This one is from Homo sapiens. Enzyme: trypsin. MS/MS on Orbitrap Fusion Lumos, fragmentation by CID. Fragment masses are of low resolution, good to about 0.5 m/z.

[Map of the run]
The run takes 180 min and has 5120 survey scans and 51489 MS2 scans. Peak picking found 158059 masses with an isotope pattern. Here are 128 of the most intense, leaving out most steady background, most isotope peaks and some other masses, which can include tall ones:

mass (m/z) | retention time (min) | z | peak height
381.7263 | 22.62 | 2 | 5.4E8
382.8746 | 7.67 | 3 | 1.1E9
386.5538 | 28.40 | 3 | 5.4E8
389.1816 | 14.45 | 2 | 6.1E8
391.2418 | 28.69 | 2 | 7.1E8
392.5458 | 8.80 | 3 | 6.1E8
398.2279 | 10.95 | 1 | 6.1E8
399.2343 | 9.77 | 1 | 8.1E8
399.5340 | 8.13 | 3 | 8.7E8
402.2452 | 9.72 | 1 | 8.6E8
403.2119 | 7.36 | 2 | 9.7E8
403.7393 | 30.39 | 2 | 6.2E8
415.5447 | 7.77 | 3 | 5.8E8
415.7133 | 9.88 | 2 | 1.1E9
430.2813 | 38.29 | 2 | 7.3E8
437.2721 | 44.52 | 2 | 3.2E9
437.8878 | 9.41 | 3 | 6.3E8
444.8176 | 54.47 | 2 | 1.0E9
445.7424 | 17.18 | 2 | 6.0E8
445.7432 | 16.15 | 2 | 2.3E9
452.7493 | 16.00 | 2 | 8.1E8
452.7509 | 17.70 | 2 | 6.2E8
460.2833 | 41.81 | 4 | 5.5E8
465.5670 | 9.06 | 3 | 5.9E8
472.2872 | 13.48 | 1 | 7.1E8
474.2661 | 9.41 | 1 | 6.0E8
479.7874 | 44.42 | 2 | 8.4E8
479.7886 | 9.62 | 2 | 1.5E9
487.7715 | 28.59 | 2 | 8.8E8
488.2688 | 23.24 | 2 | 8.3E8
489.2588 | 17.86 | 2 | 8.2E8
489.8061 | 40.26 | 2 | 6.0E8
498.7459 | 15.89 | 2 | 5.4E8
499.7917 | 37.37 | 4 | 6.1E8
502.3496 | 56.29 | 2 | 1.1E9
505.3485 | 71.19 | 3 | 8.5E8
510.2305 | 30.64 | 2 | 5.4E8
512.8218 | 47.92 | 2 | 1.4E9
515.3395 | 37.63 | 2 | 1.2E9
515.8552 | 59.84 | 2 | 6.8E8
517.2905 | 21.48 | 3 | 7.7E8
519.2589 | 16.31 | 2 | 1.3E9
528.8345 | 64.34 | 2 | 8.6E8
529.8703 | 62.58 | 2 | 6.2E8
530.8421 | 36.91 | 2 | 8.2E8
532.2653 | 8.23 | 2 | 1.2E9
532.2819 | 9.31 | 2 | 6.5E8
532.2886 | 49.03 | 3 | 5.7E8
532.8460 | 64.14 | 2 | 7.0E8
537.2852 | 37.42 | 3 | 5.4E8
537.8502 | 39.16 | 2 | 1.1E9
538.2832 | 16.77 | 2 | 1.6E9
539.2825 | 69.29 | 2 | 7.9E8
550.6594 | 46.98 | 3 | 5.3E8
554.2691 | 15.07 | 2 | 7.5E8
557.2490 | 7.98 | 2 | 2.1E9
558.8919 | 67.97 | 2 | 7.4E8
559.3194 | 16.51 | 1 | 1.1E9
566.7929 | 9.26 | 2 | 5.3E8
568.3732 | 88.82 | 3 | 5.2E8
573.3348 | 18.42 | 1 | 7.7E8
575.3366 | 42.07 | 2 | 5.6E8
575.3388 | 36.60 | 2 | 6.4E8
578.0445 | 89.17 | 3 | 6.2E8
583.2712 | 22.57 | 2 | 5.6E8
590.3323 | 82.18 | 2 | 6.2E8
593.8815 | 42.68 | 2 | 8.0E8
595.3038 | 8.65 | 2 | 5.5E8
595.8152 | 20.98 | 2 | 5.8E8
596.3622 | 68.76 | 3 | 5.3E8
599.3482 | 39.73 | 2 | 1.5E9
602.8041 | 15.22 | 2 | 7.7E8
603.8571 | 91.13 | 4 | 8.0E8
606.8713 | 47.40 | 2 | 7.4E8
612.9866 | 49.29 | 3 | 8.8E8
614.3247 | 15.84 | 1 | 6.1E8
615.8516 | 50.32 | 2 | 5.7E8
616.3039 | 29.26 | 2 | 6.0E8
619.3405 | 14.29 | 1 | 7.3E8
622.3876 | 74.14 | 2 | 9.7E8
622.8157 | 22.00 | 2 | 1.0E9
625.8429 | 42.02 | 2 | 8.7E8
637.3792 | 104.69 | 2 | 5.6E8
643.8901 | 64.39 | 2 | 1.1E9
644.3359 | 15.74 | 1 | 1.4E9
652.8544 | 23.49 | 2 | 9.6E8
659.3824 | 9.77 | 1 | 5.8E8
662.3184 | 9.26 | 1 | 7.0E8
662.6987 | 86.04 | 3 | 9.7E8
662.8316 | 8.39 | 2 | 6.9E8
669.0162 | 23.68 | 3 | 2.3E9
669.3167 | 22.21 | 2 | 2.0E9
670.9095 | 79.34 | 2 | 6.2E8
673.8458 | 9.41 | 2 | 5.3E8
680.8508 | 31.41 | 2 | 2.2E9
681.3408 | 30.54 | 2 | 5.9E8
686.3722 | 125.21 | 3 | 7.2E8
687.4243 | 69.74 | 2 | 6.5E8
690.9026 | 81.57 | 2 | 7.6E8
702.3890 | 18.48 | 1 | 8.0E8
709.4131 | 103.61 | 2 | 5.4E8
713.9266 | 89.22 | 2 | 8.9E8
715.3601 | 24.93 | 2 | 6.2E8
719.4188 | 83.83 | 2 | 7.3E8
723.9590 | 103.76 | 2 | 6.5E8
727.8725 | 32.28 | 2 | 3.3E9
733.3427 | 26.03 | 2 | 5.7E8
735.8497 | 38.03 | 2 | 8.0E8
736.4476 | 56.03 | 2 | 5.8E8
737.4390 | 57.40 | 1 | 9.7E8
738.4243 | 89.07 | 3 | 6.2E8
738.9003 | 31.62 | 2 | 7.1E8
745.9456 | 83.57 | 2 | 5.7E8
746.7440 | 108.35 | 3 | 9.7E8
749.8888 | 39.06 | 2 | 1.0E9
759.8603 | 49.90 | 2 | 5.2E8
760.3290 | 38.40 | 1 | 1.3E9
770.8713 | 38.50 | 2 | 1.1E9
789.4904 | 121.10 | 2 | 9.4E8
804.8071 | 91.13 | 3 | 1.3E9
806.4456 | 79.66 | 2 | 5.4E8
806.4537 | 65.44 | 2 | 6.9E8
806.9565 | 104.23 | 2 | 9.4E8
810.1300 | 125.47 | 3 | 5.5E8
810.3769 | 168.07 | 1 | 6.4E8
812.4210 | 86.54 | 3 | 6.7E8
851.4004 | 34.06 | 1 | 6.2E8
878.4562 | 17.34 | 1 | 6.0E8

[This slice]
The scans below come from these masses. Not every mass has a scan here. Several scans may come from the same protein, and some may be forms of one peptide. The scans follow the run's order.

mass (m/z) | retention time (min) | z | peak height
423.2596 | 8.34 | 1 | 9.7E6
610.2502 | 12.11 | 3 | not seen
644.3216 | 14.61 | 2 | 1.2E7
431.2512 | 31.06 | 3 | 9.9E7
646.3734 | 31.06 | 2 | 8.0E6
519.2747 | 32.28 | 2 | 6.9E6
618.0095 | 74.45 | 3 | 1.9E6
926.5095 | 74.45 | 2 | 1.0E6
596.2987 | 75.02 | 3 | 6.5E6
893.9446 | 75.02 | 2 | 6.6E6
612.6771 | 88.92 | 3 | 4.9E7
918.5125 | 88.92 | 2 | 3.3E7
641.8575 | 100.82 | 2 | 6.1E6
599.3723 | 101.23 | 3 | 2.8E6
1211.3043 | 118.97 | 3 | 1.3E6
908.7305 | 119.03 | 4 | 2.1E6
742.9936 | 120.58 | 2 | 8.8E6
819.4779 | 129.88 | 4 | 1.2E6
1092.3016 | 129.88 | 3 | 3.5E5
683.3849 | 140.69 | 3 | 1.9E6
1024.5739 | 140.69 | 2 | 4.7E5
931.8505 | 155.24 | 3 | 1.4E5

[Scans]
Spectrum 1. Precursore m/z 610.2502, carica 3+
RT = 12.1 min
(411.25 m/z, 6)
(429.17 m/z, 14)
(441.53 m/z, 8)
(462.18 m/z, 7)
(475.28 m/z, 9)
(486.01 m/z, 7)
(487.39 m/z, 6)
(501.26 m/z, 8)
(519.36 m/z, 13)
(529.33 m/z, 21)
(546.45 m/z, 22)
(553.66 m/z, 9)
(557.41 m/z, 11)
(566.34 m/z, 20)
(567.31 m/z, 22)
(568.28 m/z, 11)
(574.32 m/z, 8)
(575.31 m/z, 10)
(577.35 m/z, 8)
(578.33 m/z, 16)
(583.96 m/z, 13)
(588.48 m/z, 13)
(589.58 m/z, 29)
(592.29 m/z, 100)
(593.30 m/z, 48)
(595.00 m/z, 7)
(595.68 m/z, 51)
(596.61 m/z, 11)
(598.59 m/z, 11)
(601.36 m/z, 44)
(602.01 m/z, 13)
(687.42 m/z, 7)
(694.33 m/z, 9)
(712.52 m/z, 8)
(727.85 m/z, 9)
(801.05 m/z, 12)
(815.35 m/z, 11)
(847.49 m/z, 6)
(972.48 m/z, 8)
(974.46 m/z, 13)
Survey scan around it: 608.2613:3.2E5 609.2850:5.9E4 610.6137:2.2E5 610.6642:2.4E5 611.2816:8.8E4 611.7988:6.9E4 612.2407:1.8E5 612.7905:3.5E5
Match: (tmt)-QEEAC(cam)QC(cam)QC(cam)AC(cam)R
Estimated confidence: strong, 90%
Alternatives: n/a
Identified fragments:
* 566.34 = y4
* 694.33 = y5 +Q
* 487.39 = b2 +(tmt)-QE
* 687.42 = b4 +EA
* 847.49 = b5 +C(cam)
* 712.52 = b9++

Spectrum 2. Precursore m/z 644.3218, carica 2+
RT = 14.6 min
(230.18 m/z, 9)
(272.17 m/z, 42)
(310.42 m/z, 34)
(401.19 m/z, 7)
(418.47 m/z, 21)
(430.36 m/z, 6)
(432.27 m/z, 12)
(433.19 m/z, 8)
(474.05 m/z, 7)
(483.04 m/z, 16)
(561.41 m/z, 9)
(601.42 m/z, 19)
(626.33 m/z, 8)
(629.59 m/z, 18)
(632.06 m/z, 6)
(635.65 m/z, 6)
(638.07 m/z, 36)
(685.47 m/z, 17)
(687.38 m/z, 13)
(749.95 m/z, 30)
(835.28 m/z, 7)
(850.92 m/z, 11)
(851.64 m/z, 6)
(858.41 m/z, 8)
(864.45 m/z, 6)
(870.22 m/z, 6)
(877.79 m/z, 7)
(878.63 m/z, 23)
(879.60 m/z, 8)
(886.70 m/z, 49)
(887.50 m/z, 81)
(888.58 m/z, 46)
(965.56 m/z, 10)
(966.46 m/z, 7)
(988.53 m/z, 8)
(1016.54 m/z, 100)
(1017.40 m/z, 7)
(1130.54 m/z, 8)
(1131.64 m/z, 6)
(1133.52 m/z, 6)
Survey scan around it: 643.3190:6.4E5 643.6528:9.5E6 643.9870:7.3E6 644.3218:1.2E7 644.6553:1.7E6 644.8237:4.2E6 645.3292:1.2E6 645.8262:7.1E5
Match: (tmt)-AEQEAEEPR
Estimated confidence: very strong, 98%
Alternatives: n/a
Identified fragments:
* 272.17 = y2 +PR
* 401.19 = y3 +E
* 601.42 = y5 +AE
* 858.41 = y7 +QE
* 430.36 = b2 +(tmt)-AE
* 687.38 = b4 +QE
* 887.50 = b6 +AE
* 1016.54 = b7 +E
* 988.53 = a7
* 888.58 = b6 iso1
* 1017.40 = b7 iso1

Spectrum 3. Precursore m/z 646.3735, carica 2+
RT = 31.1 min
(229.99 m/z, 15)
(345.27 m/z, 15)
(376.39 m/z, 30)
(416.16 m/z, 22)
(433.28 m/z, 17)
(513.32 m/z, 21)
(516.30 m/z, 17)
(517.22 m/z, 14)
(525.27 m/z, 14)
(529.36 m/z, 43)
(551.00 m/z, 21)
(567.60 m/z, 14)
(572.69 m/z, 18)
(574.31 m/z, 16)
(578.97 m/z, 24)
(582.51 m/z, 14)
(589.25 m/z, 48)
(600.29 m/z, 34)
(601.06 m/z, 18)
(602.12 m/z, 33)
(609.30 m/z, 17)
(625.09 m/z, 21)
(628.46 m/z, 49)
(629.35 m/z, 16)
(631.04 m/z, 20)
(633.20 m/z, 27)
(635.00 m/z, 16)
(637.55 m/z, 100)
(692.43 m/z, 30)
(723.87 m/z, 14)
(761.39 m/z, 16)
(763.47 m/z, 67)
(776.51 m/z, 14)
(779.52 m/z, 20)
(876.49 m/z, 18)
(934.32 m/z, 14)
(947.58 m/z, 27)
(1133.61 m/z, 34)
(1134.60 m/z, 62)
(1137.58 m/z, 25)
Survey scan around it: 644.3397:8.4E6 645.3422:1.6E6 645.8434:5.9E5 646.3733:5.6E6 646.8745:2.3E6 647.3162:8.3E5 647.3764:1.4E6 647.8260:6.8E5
Match: (tmt)-DAIYSHK(tmt)
Estimated confidence: very strong, 99%
Alternatives: n/a
Identified fragments:
* 376.39 = y1 +K(tmt)
* 513.32 = y2 +H
* 600.29 = y3 +S
* 763.47 = y4 +Y
* 876.49 = y5 +I
* 947.58 = y6 +A
* 345.27 = b1 +(tmt)-D
* 416.16 = b2 +A
* 529.36 = b3 +I
* 692.43 = b4 +Y
* 779.52 = b5 +S
* 761.39 = b5-H2O
* 637.55 = parent-H2O++

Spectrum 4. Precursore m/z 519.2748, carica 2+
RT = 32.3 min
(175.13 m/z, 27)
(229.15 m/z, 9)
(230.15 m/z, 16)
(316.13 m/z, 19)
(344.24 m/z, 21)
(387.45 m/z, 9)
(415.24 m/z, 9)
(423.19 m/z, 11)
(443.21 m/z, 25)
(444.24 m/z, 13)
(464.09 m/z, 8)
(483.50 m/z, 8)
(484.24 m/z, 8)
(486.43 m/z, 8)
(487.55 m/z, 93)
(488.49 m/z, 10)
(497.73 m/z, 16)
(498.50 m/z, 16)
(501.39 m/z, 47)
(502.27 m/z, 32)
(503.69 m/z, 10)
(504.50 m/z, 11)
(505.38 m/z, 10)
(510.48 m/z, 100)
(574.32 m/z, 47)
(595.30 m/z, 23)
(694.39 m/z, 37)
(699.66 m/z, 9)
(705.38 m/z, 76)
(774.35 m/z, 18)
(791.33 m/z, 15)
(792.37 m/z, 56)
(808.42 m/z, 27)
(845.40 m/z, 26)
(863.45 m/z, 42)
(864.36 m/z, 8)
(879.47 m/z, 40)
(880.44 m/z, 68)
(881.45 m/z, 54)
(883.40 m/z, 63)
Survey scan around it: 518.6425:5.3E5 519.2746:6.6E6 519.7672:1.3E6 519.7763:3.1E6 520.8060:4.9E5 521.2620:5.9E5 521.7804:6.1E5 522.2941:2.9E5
Match: (tmt)-NVMMSAR
Estimated confidence: very strong, 99%
Alternatives: n/a
Identified fragments:
* 175.13 = y1 +R
* 464.09 = y4 +MSA
* 595.30 = y5 +M
* 694.39 = y6 +V
* 344.24 = b1 +(tmt)-N
* 443.21 = b2 +V
* 574.32 = b3 +M
* 705.38 = b4 +M
* 792.37 = b5 +S
* 863.45 = b6 +A
* 229.15 = y2-NH3
* 774.35 = b5-H2O
* 845.40 = b6-H2O
* 415.24 = a2
* 316.13 = a1 or y3-NH3
* 510.48 = parent-H2O++
* 864.36 = b6 iso1

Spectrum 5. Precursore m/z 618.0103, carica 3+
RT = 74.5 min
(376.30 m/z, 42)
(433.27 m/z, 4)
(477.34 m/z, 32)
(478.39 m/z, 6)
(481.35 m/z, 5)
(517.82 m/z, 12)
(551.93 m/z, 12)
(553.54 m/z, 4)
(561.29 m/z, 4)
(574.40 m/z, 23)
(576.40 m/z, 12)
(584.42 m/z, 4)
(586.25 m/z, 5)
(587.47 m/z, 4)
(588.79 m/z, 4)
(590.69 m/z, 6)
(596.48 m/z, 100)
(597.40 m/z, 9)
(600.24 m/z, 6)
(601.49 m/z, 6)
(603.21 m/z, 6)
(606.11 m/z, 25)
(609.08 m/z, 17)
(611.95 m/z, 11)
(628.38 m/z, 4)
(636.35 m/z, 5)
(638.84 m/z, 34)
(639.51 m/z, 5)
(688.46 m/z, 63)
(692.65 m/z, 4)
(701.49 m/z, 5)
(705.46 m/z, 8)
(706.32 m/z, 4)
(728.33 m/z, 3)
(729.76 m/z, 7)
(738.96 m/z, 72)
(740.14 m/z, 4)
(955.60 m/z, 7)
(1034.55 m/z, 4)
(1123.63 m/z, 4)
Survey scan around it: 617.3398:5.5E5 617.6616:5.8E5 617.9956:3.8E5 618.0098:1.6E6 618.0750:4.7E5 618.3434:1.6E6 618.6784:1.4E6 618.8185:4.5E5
Match: (tmt)-SATM(ox)PSDVLEVTK(tmt)
Estimated confidence: very strong, 99%
Alternatives: n/a
Identified fragments:
* 376.30 = y1 +K(tmt)
* 477.34 = y2 +T
* 576.40 = y3 +V
* 705.46 = y4 +E
* 609.08 = y9++
* 636.35 = b4
* 1034.55 = b8
* 517.82 = b8++
* 574.40 = b9++ +L
* 638.84 = b10++ +E
* 688.46 = b11++ +V
* 738.96 = b12++ +T
* 611.95 = parent-H2O+++
* 478.39 = y2 iso1
* 706.32 = y4 iso1

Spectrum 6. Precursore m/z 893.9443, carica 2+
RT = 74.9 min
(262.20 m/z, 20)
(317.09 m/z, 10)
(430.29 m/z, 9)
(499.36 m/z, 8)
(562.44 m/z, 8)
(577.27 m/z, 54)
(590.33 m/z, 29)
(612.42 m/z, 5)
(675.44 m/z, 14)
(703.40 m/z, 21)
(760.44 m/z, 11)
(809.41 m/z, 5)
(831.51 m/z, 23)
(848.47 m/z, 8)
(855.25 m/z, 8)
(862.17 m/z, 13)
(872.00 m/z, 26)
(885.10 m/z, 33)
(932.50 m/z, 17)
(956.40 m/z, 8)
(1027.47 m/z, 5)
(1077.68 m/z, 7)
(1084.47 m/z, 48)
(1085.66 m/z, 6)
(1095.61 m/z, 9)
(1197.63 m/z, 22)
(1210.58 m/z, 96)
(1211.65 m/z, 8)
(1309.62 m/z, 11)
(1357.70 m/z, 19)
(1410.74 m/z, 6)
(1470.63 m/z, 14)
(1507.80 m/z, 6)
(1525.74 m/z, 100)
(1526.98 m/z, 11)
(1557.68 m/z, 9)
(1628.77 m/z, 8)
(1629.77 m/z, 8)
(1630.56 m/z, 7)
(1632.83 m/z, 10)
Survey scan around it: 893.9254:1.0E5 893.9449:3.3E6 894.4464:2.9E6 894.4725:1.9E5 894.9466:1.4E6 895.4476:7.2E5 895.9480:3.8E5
Match: (tmt)-SLC(cam)IGATYDVTDSR
Estimated confidence: very strong, 99%
Alternatives: n/a
Identified fragments:
* 262.20 = y2 +SR
* 577.27 = y5 +VTD
* 855.25 = y7 +YD
* 956.40 = y8 +T
* 1027.47 = y9 +A
* 1084.47 = y10 +G
* 1197.63 = y11 +I
* 1357.70 = y12 +C(cam)
* 1470.63 = y13 +L
* 317.09 = b1 +(tmt)-S
* 430.29 = b2 +L
* 590.33 = b3 +C(cam)
* 703.40 = b4 +I
* 760.44 = b5 +G
* 831.51 = b6 +A
* 932.50 = b7 +T
* 1095.61 = b8 +Y
* 1210.58 = b9 +D
* 1309.62 = b10 +V
* 1410.74 = b11 +T
* 1525.74 = b12 +D
* 1077.68 = b8-H2O
* 1507.80 = b12-H2O
* 562.44 = a3
* 675.44 = a4
* 885.10 = parent-H2O++
* 1085.66 = y10 iso1
* 1211.65 = b9 iso1

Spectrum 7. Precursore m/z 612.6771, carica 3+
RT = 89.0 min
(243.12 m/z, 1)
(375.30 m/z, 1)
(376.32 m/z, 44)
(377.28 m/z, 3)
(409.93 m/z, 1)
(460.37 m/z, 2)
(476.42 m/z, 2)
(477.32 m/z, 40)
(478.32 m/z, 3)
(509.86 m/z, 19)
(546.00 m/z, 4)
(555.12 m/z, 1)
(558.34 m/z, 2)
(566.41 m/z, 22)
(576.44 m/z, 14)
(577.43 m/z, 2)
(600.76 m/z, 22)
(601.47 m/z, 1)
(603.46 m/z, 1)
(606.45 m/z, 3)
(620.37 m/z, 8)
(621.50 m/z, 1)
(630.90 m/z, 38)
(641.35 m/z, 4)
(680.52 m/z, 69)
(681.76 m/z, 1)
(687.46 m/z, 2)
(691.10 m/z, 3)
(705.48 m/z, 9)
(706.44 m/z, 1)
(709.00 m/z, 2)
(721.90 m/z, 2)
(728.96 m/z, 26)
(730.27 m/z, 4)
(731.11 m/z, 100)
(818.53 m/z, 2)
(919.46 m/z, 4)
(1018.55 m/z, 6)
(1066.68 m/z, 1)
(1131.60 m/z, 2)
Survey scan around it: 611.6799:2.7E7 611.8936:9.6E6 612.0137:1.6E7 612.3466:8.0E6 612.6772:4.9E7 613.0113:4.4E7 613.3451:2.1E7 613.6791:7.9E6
Compared with scan 5, this peptide measures about 16.00 Da lighter. The peaks in common include scan 5's y1, y2, y3 and y4. Shifted by that mass, divided by the ion's charge: scan 5's b4 to 620.37, b8 to 1018.55, b8++ to 509.86, b9++ to 566.41, b10++ to 630.90.
Match: (tmt)-SATMPSDVLEVTK(tmt)
Estimated confidence: very strong, 99%
Alternatives: n/a
Identified fragments:
* 376.32 = y1 +K(tmt)
* 477.32 = y2 +T
* 576.44 = y3 +V
* 705.48 = y4 +E
* 818.53 = y5 +L
* 620.37 = b4
* 919.46 = b7 +PSD
* 1018.55 = b8 +V
* 509.86 = b8++
* 1131.60 = b9 +L
* 566.41 = b9++
* 630.90 = b10++ +E
* 680.52 = b11++ +V
* 731.11 = b12++ +T
* 377.28 = y1 iso1
* 478.32 = y2 iso1
* 577.43 = y3 iso1
* 621.50 = b4 iso1
* 706.44 = y4 iso1

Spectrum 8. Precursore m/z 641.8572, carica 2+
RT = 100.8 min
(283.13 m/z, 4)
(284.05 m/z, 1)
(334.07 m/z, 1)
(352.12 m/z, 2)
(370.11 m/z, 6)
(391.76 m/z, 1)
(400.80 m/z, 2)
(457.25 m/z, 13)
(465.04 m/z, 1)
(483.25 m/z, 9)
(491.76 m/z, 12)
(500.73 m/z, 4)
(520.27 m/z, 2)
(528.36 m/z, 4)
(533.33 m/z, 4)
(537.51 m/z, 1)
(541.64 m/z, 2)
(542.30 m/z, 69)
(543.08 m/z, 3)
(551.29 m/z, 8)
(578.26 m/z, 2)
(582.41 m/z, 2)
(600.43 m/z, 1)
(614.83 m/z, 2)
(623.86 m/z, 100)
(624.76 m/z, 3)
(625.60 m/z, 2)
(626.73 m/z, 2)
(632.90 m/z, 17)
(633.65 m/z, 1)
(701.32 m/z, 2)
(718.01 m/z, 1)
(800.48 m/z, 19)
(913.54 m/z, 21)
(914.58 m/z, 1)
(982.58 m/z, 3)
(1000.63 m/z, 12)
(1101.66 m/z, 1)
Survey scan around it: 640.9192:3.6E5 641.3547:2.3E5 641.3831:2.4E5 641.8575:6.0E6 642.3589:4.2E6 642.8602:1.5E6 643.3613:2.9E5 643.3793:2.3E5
Match: (tmt)-ELQTVLSTY
Estimated confidence: very strong, 99%
Alternatives: n/a
Identified fragments:
* 283.13 = y2 +TY
* 370.11 = y3 +S
* 483.25 = y4 +L
* 800.48 = b5
* 913.54 = b6 +L
* 1000.63 = b7 +S
* 1101.66 = b8 +T
* 982.58 = b7-H2O
* 632.90 = parent-H2O++
* 914.58 = b6 iso1

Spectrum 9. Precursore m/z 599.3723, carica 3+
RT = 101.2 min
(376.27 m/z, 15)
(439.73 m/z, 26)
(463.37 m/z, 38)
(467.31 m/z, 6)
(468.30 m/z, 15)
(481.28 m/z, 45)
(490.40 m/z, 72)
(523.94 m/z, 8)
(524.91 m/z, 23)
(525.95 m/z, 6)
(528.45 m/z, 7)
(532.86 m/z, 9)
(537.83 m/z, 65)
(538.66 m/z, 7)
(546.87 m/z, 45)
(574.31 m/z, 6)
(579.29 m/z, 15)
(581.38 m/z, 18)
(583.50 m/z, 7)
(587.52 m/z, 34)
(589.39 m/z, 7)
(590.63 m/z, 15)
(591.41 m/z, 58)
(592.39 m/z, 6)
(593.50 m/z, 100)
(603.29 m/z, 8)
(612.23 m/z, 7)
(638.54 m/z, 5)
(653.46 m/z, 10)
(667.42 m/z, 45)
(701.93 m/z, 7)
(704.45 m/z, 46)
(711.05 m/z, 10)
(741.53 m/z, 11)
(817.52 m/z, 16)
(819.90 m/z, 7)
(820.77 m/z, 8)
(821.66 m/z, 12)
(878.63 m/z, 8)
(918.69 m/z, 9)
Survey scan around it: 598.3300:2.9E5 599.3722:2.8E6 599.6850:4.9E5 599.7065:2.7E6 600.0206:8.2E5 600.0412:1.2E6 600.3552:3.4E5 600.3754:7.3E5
Match: (tmt)-IGIVEHTLLQSK(tmt)
Estimated confidence: very strong, 99%
Alternatives: n/a
Identified fragments:
* 376.27 = y1 +K(tmt)
* 463.37 = y2 +S
* 591.41 = y3 +Q
* 704.45 = y4 +L
* 817.52 = y5 +L
* 918.69 = y6 +T
* 528.45 = y7++ +H
* 741.53 = b5
* 878.63 = b6 +H
* 439.73 = b6++
* 490.40 = b7++ +T
* 546.87 = b8++ +L
* 603.29 = b9++ +L
* 667.42 = b10++ +Q
* 711.05 = b11++ +S
* 574.31 = y3-NH3
* 481.28 = b7-H2O++
* 537.83 = b8-H2O++
* 701.93 = b11-H2O++
* 592.39 = y3 iso1

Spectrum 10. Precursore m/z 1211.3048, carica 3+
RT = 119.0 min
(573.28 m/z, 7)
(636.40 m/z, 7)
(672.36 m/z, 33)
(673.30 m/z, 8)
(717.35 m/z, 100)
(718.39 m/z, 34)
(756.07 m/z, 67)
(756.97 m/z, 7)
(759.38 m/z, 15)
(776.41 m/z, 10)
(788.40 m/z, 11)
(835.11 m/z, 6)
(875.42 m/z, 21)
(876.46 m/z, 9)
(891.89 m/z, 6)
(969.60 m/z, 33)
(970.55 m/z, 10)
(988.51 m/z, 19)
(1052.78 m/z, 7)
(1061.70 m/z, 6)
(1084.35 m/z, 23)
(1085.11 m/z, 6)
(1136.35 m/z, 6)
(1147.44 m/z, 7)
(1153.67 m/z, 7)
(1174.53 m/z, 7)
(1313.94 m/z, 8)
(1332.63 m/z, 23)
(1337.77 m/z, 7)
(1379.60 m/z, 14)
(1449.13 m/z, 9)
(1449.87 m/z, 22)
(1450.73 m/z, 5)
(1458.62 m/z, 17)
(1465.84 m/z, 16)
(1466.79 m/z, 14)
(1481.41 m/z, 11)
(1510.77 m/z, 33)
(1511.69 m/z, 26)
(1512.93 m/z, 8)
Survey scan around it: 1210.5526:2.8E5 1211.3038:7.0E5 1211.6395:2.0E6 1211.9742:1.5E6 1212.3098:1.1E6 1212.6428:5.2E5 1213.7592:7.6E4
Match: (tmt)-DEVVSPLPSALQGPSGSLSAPPAASVISAPPSSSSR
Estimated confidence: strong, 90%
Alternatives: n/a
Identified fragments:
* 717.35 = y7
* 788.40 = y8 +A
* 875.42 = y9 +S
* 988.51 = y10 +I
* 1174.53 = y12 +SV
* 1510.77 = y16
* 756.07 = y16++
* 835.11 = y18++ +SA
* 891.89 = y19++ +L
* 1084.35 = y24++
* 1332.63 = y29++
* 573.28 = b3 +(tmt)-DEV
* 672.36 = b4 +V
* 759.38 = b5 +S
* 969.60 = b7 +PL
* 1153.67 = b9 +PS
* 1337.77 = b11 +AL
* 1465.84 = b12 +Q
* 1061.70 = b20++
* 1458.62 = b29++
* 1052.78 = b20-H2O++
* 1313.94 = b26-H2O++
* 1379.60 = b27++ or y30-H2O++
* 673.30 = b4 iso1
* 718.39 = y7 iso1
* 876.46 = y9 iso1
* 970.55 = b7 iso1
* 1466.79 = b12 iso1
* 1511.69 = y16 iso1

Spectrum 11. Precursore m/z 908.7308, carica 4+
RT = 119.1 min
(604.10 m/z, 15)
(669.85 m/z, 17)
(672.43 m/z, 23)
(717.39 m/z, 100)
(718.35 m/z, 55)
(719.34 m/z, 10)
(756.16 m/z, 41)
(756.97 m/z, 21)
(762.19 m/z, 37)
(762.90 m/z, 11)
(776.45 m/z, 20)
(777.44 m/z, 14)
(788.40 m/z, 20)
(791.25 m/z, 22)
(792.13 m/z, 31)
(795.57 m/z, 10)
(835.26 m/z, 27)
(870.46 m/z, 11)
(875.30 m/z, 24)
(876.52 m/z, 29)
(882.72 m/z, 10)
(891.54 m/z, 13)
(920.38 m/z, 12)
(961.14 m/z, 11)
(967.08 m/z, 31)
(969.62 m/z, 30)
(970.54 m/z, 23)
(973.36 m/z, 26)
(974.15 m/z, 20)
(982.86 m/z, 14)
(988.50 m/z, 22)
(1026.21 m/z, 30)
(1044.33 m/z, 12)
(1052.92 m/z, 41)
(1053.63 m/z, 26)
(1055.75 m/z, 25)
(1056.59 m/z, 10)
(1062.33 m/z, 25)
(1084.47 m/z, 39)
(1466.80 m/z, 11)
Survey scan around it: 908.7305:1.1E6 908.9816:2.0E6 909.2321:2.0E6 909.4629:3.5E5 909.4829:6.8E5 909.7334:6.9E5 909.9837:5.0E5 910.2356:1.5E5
Same neutral mass as scan 10, in a different charge state and at about the same time. The peaks in common include scan 10's y7, y8, y9, y10, y16++, y18++, y19++ and y24++.
Match: (tmt)-DEVVSPLPSALQGPSGSLSAPPAASVISAPPSSSSR
Estimated confidence: strong, 90%
Alternatives: n/a
Identified fragments:
* 717.39 = y7
* 788.40 = y8 +A
* 875.30 = y9 +S
* 988.50 = y10 +I
* 756.16 = y16++
* 835.26 = y18++ +SA
* 891.54 = y19++ +L
* 1055.75 = y23++
* 1084.47 = y24++ +G
* 672.43 = b4
* 969.62 = b7 +SPL
* 762.19 = b13++
* 982.86 = b18++
* 1026.21 = b19++ +S
* 1052.92 = b20-H2O++
* 882.72 = y19-H2O++ or b16++
* 718.35 = y7 iso1

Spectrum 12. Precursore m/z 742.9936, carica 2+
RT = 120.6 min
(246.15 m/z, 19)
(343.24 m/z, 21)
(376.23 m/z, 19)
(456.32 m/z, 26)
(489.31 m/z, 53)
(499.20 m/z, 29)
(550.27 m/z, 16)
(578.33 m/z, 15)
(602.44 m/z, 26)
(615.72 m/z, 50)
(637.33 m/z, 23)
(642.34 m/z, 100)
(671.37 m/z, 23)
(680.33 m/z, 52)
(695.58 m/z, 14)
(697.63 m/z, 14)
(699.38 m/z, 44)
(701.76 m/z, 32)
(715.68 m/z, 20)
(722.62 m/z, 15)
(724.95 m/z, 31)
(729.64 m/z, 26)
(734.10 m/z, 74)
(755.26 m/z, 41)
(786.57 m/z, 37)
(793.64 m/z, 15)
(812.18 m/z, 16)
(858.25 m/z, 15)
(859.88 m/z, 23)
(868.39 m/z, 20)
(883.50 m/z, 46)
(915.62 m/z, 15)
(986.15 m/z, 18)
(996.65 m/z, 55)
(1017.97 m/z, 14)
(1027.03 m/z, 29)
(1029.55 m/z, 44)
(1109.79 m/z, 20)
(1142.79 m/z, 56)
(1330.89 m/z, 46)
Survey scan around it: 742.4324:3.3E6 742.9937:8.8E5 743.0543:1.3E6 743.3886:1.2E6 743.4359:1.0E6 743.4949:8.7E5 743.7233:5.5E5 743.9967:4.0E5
Match: (tmt)-LLNEALILK(tmt)
Estimated confidence: very strong, 99%
Alternatives: n/a
Identified fragments:
* 376.23 = y1 +K(tmt)
* 489.31 = y2 +L
* 602.44 = y3 +I
* 715.68 = y4 +L
* 786.57 = y5 +A
* 915.62 = y6 +E
* 1029.55 = y7 +N
* 1142.79 = y8 +L
* 343.24 = b1 +(tmt)-L
* 456.32 = b2 +L
* 699.38 = b4 +NE
* 883.50 = b6 +AL
* 996.65 = b7 +I
* 1109.79 = b8 +L
* 671.37 = a4
* 734.10 = parent-H2O++

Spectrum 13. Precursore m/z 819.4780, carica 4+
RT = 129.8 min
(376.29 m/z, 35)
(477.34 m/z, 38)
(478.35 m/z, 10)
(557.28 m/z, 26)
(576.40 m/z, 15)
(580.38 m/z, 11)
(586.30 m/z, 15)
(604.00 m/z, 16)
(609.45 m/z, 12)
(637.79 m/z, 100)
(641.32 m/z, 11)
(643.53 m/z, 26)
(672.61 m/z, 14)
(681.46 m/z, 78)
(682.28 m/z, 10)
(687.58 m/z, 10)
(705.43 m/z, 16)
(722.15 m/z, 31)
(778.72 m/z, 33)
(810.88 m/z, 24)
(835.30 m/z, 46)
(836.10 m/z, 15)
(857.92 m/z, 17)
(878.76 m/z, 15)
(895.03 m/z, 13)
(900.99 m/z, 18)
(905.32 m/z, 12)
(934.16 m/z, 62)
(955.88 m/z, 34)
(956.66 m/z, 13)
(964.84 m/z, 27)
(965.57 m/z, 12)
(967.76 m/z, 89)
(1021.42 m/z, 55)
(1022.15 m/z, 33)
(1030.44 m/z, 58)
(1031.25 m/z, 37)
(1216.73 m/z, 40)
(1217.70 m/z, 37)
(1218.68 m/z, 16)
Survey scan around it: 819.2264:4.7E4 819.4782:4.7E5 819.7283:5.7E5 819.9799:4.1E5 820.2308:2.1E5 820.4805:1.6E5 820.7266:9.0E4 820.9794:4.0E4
Relative to scan 7, the neutral mass is about 1438.87 Da heavier. The peaks in common include that scan's y1, y2, y3 and y4.
Match: (tmt)-K(tmt)LNSNTQVVLLSATMPSDVLEVTK(tmt)
Estimated confidence: strong, 90%
Alternatives: n/a
Identified fragments:
* 376.29 = y1 +K(tmt)
* 477.34 = y2 +T
* 576.40 = y3 +V
* 705.43 = y4 +E
* 1216.73 = y9
* 722.15 = b9++
* 778.72 = b10++ +L
* 835.30 = b11++ +L
* 878.76 = b12++ +S
* 964.84 = b14++ +AT
* 1030.44 = b15++ +M
* 905.32 = b13-H2O++
* 672.61 = b8++ or a2
* 478.35 = y2 iso1
* 1217.70 = y9 iso1

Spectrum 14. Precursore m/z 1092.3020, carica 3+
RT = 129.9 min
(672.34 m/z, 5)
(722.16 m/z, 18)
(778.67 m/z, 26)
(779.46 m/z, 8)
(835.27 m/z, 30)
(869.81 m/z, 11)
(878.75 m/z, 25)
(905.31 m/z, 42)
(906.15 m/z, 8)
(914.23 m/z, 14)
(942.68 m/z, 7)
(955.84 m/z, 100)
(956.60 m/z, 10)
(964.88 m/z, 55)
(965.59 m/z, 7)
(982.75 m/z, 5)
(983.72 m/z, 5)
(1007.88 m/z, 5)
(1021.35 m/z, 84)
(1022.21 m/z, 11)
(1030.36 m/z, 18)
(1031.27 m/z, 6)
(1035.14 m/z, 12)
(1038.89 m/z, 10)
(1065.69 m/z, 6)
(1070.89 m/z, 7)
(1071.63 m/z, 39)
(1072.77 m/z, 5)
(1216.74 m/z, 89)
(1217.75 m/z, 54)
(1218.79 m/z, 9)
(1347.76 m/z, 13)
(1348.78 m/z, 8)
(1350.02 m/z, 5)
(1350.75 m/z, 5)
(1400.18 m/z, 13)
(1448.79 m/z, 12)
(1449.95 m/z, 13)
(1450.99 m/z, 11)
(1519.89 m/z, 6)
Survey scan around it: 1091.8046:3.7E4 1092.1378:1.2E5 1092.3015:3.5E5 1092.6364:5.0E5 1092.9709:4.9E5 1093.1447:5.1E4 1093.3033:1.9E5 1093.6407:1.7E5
Same neutral mass as scan 13, at another charge and at about the same time. Recurring here: that scan's b9++, b10++, b11++, b12++, b14++, b15++ and y9.
Match: (tmt)-K(tmt)LNSNTQVVLLSATMPSDVLEVTK(tmt)
Estimated confidence: strong, 90%
Alternatives: n/a
Identified fragments:
* 1216.74 = y9
* 1347.76 = y10 +M
* 1448.79 = y11 +T
* 1519.89 = y12 +A
* 722.16 = b9++
* 778.67 = b10++ +L
* 835.27 = b11++ +L
* 878.75 = b12++ +S
* 914.23 = b13++ +A
* 964.88 = b14++ +T
* 1030.36 = b15++ +M
* 1350.75 = b21++
* 1400.18 = b22++ +V
* 869.81 = b12-H2O++
* 905.31 = b13-H2O++
* 955.84 = b14-H2O++
* 1021.35 = b15-H2O++
* 1217.75 = y9 iso1
* 1348.78 = y10 iso1

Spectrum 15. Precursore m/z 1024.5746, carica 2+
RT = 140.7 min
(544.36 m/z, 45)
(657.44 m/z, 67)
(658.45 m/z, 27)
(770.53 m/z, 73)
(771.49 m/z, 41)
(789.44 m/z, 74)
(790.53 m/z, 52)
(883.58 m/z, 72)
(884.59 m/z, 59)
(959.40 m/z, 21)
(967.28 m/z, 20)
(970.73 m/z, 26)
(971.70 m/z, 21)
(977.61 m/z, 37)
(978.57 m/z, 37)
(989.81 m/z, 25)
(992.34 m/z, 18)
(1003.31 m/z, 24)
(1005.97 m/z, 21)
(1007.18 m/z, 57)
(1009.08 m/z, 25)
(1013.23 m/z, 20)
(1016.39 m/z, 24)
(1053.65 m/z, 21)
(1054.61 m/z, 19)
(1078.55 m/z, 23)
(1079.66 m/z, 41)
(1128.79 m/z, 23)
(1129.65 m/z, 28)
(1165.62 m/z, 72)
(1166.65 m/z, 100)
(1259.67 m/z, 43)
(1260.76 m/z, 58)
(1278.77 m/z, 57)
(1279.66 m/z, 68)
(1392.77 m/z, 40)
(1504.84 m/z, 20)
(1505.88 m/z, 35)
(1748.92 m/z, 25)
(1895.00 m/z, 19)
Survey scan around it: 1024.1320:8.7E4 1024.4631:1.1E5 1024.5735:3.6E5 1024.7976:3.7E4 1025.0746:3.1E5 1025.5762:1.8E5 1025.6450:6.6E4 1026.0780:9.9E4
Match: (tmt)-ANELLLSTGMPGSFLIR
Estimated confidence: very strong, 99%
Alternatives: n/a
Identified fragments:
* 789.44 = y7
* 977.61 = y9 +GM
* 1078.55 = y10 +T
* 1165.62 = y11 +S
* 1278.77 = y12 +L
* 1504.84 = y14 +LL
* 544.36 = b3 +(tmt)-ANE
* 657.44 = b4 +L
* 770.53 = b5 +L
* 883.58 = b6 +L
* 970.73 = b7 +S
* 1128.79 = b9 +TG
* 1259.67 = b10 +M
* 1053.65 = b8-H2O
* 1016.39 = parent-NH3++
* 658.45 = b4 iso1
* 771.49 = b5 iso1

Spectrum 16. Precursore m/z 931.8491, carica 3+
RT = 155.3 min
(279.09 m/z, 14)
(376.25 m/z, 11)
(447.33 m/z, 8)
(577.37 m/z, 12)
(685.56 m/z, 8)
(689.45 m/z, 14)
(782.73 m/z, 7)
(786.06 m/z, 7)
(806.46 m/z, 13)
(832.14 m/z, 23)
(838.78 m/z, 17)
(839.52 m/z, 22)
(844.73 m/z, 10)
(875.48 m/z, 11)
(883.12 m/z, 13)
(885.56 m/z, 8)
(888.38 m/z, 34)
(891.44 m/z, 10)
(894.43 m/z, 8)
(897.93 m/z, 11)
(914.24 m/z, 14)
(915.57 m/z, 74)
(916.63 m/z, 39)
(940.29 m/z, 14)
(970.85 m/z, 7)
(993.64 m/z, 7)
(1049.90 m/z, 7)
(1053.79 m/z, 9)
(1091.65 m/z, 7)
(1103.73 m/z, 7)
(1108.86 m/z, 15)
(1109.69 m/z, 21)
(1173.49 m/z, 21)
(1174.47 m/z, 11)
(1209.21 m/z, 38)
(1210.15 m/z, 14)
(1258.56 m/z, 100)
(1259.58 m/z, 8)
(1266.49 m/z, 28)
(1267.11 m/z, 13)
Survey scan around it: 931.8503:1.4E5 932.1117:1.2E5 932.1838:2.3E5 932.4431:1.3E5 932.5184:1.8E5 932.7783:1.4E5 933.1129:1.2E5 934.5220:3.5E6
Match: (tmt)-FSLPQLPPNPLEQDLWNQAK(tmt)
Estimated confidence: very strong, 99%
Alternatives: n/a
Identified fragments:
* 376.25 = y1 +K(tmt)
* 447.33 = y2 +A
* 689.45 = y4 +NQ
* 875.48 = y5 +W
* 1103.73 = y7 +DL
* 786.06 = y11++
* 891.44 = y13++ +PN
* 940.29 = y14++ +P
* 1209.21 = y19++
* 577.37 = b3 +(tmt)-FSL
* 915.57 = b6 +PQL
* 1109.69 = b8 +PP
* 1091.65 = b8-H2O
* 894.43 = b14-H2O++
* 916.63 = b6 iso1

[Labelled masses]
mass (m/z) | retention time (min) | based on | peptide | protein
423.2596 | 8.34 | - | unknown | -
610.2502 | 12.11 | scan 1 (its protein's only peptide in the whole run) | (tmt)-QEEAC(cam)QC(cam)QC(cam)AC(cam)R | MTF1 (rests on one peptide)
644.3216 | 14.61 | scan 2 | (tmt)-AEQEAEEPR | SH2D4A
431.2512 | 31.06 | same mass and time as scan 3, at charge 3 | (tmt)-DAIYSHK(tmt) | ZC3HAV1
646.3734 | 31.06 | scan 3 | (tmt)-DAIYSHK(tmt) | ZC3HAV1
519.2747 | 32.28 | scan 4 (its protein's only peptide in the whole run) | (tmt)-NVMMSAR | SDAD1 (rests on one peptide)
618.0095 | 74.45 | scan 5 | (tmt)-SATM(ox)PSDVLEVTK(tmt) | EIF4A1
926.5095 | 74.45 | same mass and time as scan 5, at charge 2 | (tmt)-SATM(ox)PSDVLEVTK(tmt) | EIF4A1
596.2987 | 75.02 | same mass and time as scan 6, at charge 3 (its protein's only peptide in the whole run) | (tmt)-SLC(cam)IGATYDVTDSR | PES1 (rests on one peptide)
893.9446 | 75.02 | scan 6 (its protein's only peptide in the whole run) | (tmt)-SLC(cam)IGATYDVTDSR | PES1 (rests on one peptide)
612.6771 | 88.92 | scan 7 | (tmt)-SATMPSDVLEVTK(tmt) | EIF4A1
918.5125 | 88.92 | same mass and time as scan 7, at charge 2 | (tmt)-SATMPSDVLEVTK(tmt) | EIF4A1
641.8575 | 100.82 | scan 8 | (tmt)-ELQTVLSTY | ARHGEF7 (or a close relative)
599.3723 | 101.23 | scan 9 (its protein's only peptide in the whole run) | (tmt)-IGIVEHTLLQSK(tmt) | IFT57 (rests on one peptide)
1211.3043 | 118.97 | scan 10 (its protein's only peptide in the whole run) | (tmt)-DEVVSPLPSALQGPSGSLSAPPAASVISAPPSSSSR | MEPCE (rests on one peptide)
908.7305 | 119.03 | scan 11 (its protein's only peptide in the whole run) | (tmt)-DEVVSPLPSALQGPSGSLSAPPAASVISAPPSSSSR | MEPCE (rests on one peptide)
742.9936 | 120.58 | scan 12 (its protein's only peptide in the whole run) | (tmt)-LLNEALILK(tmt) | MTFMT (rests on one peptide)
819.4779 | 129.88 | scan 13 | (tmt)-K(tmt)LNSNTQVVLLSATMPSDVLEVTK(tmt) | EIF4A1
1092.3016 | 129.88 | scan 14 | (tmt)-K(tmt)LNSNTQVVLLSATMPSDVLEVTK(tmt) | EIF4A1
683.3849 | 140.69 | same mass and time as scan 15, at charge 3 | (tmt)-ANELLLSTGMPGSFLIR | SH2D4A
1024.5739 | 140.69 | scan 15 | (tmt)-ANELLLSTGMPGSFLIR | SH2D4A
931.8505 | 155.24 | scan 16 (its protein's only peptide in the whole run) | (tmt)-FSLPQLPPNPLEQDLWNQAK(tmt) | BBS1 (rests on one peptide)

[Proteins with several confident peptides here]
- Scans 2 and 15: 2 peptides of SH2 domain-containing protein 4A (SH2D4A, Q9H788). These scans cover residues 106-114 and 357-373 of its 454 residues.
- Scans 5, 7, 13 and 14: 2 peptides of Eukaryotic initiation factor 4A-I (EIF4A1, P60842). These scans cover residues 202-225 of its 406 residues.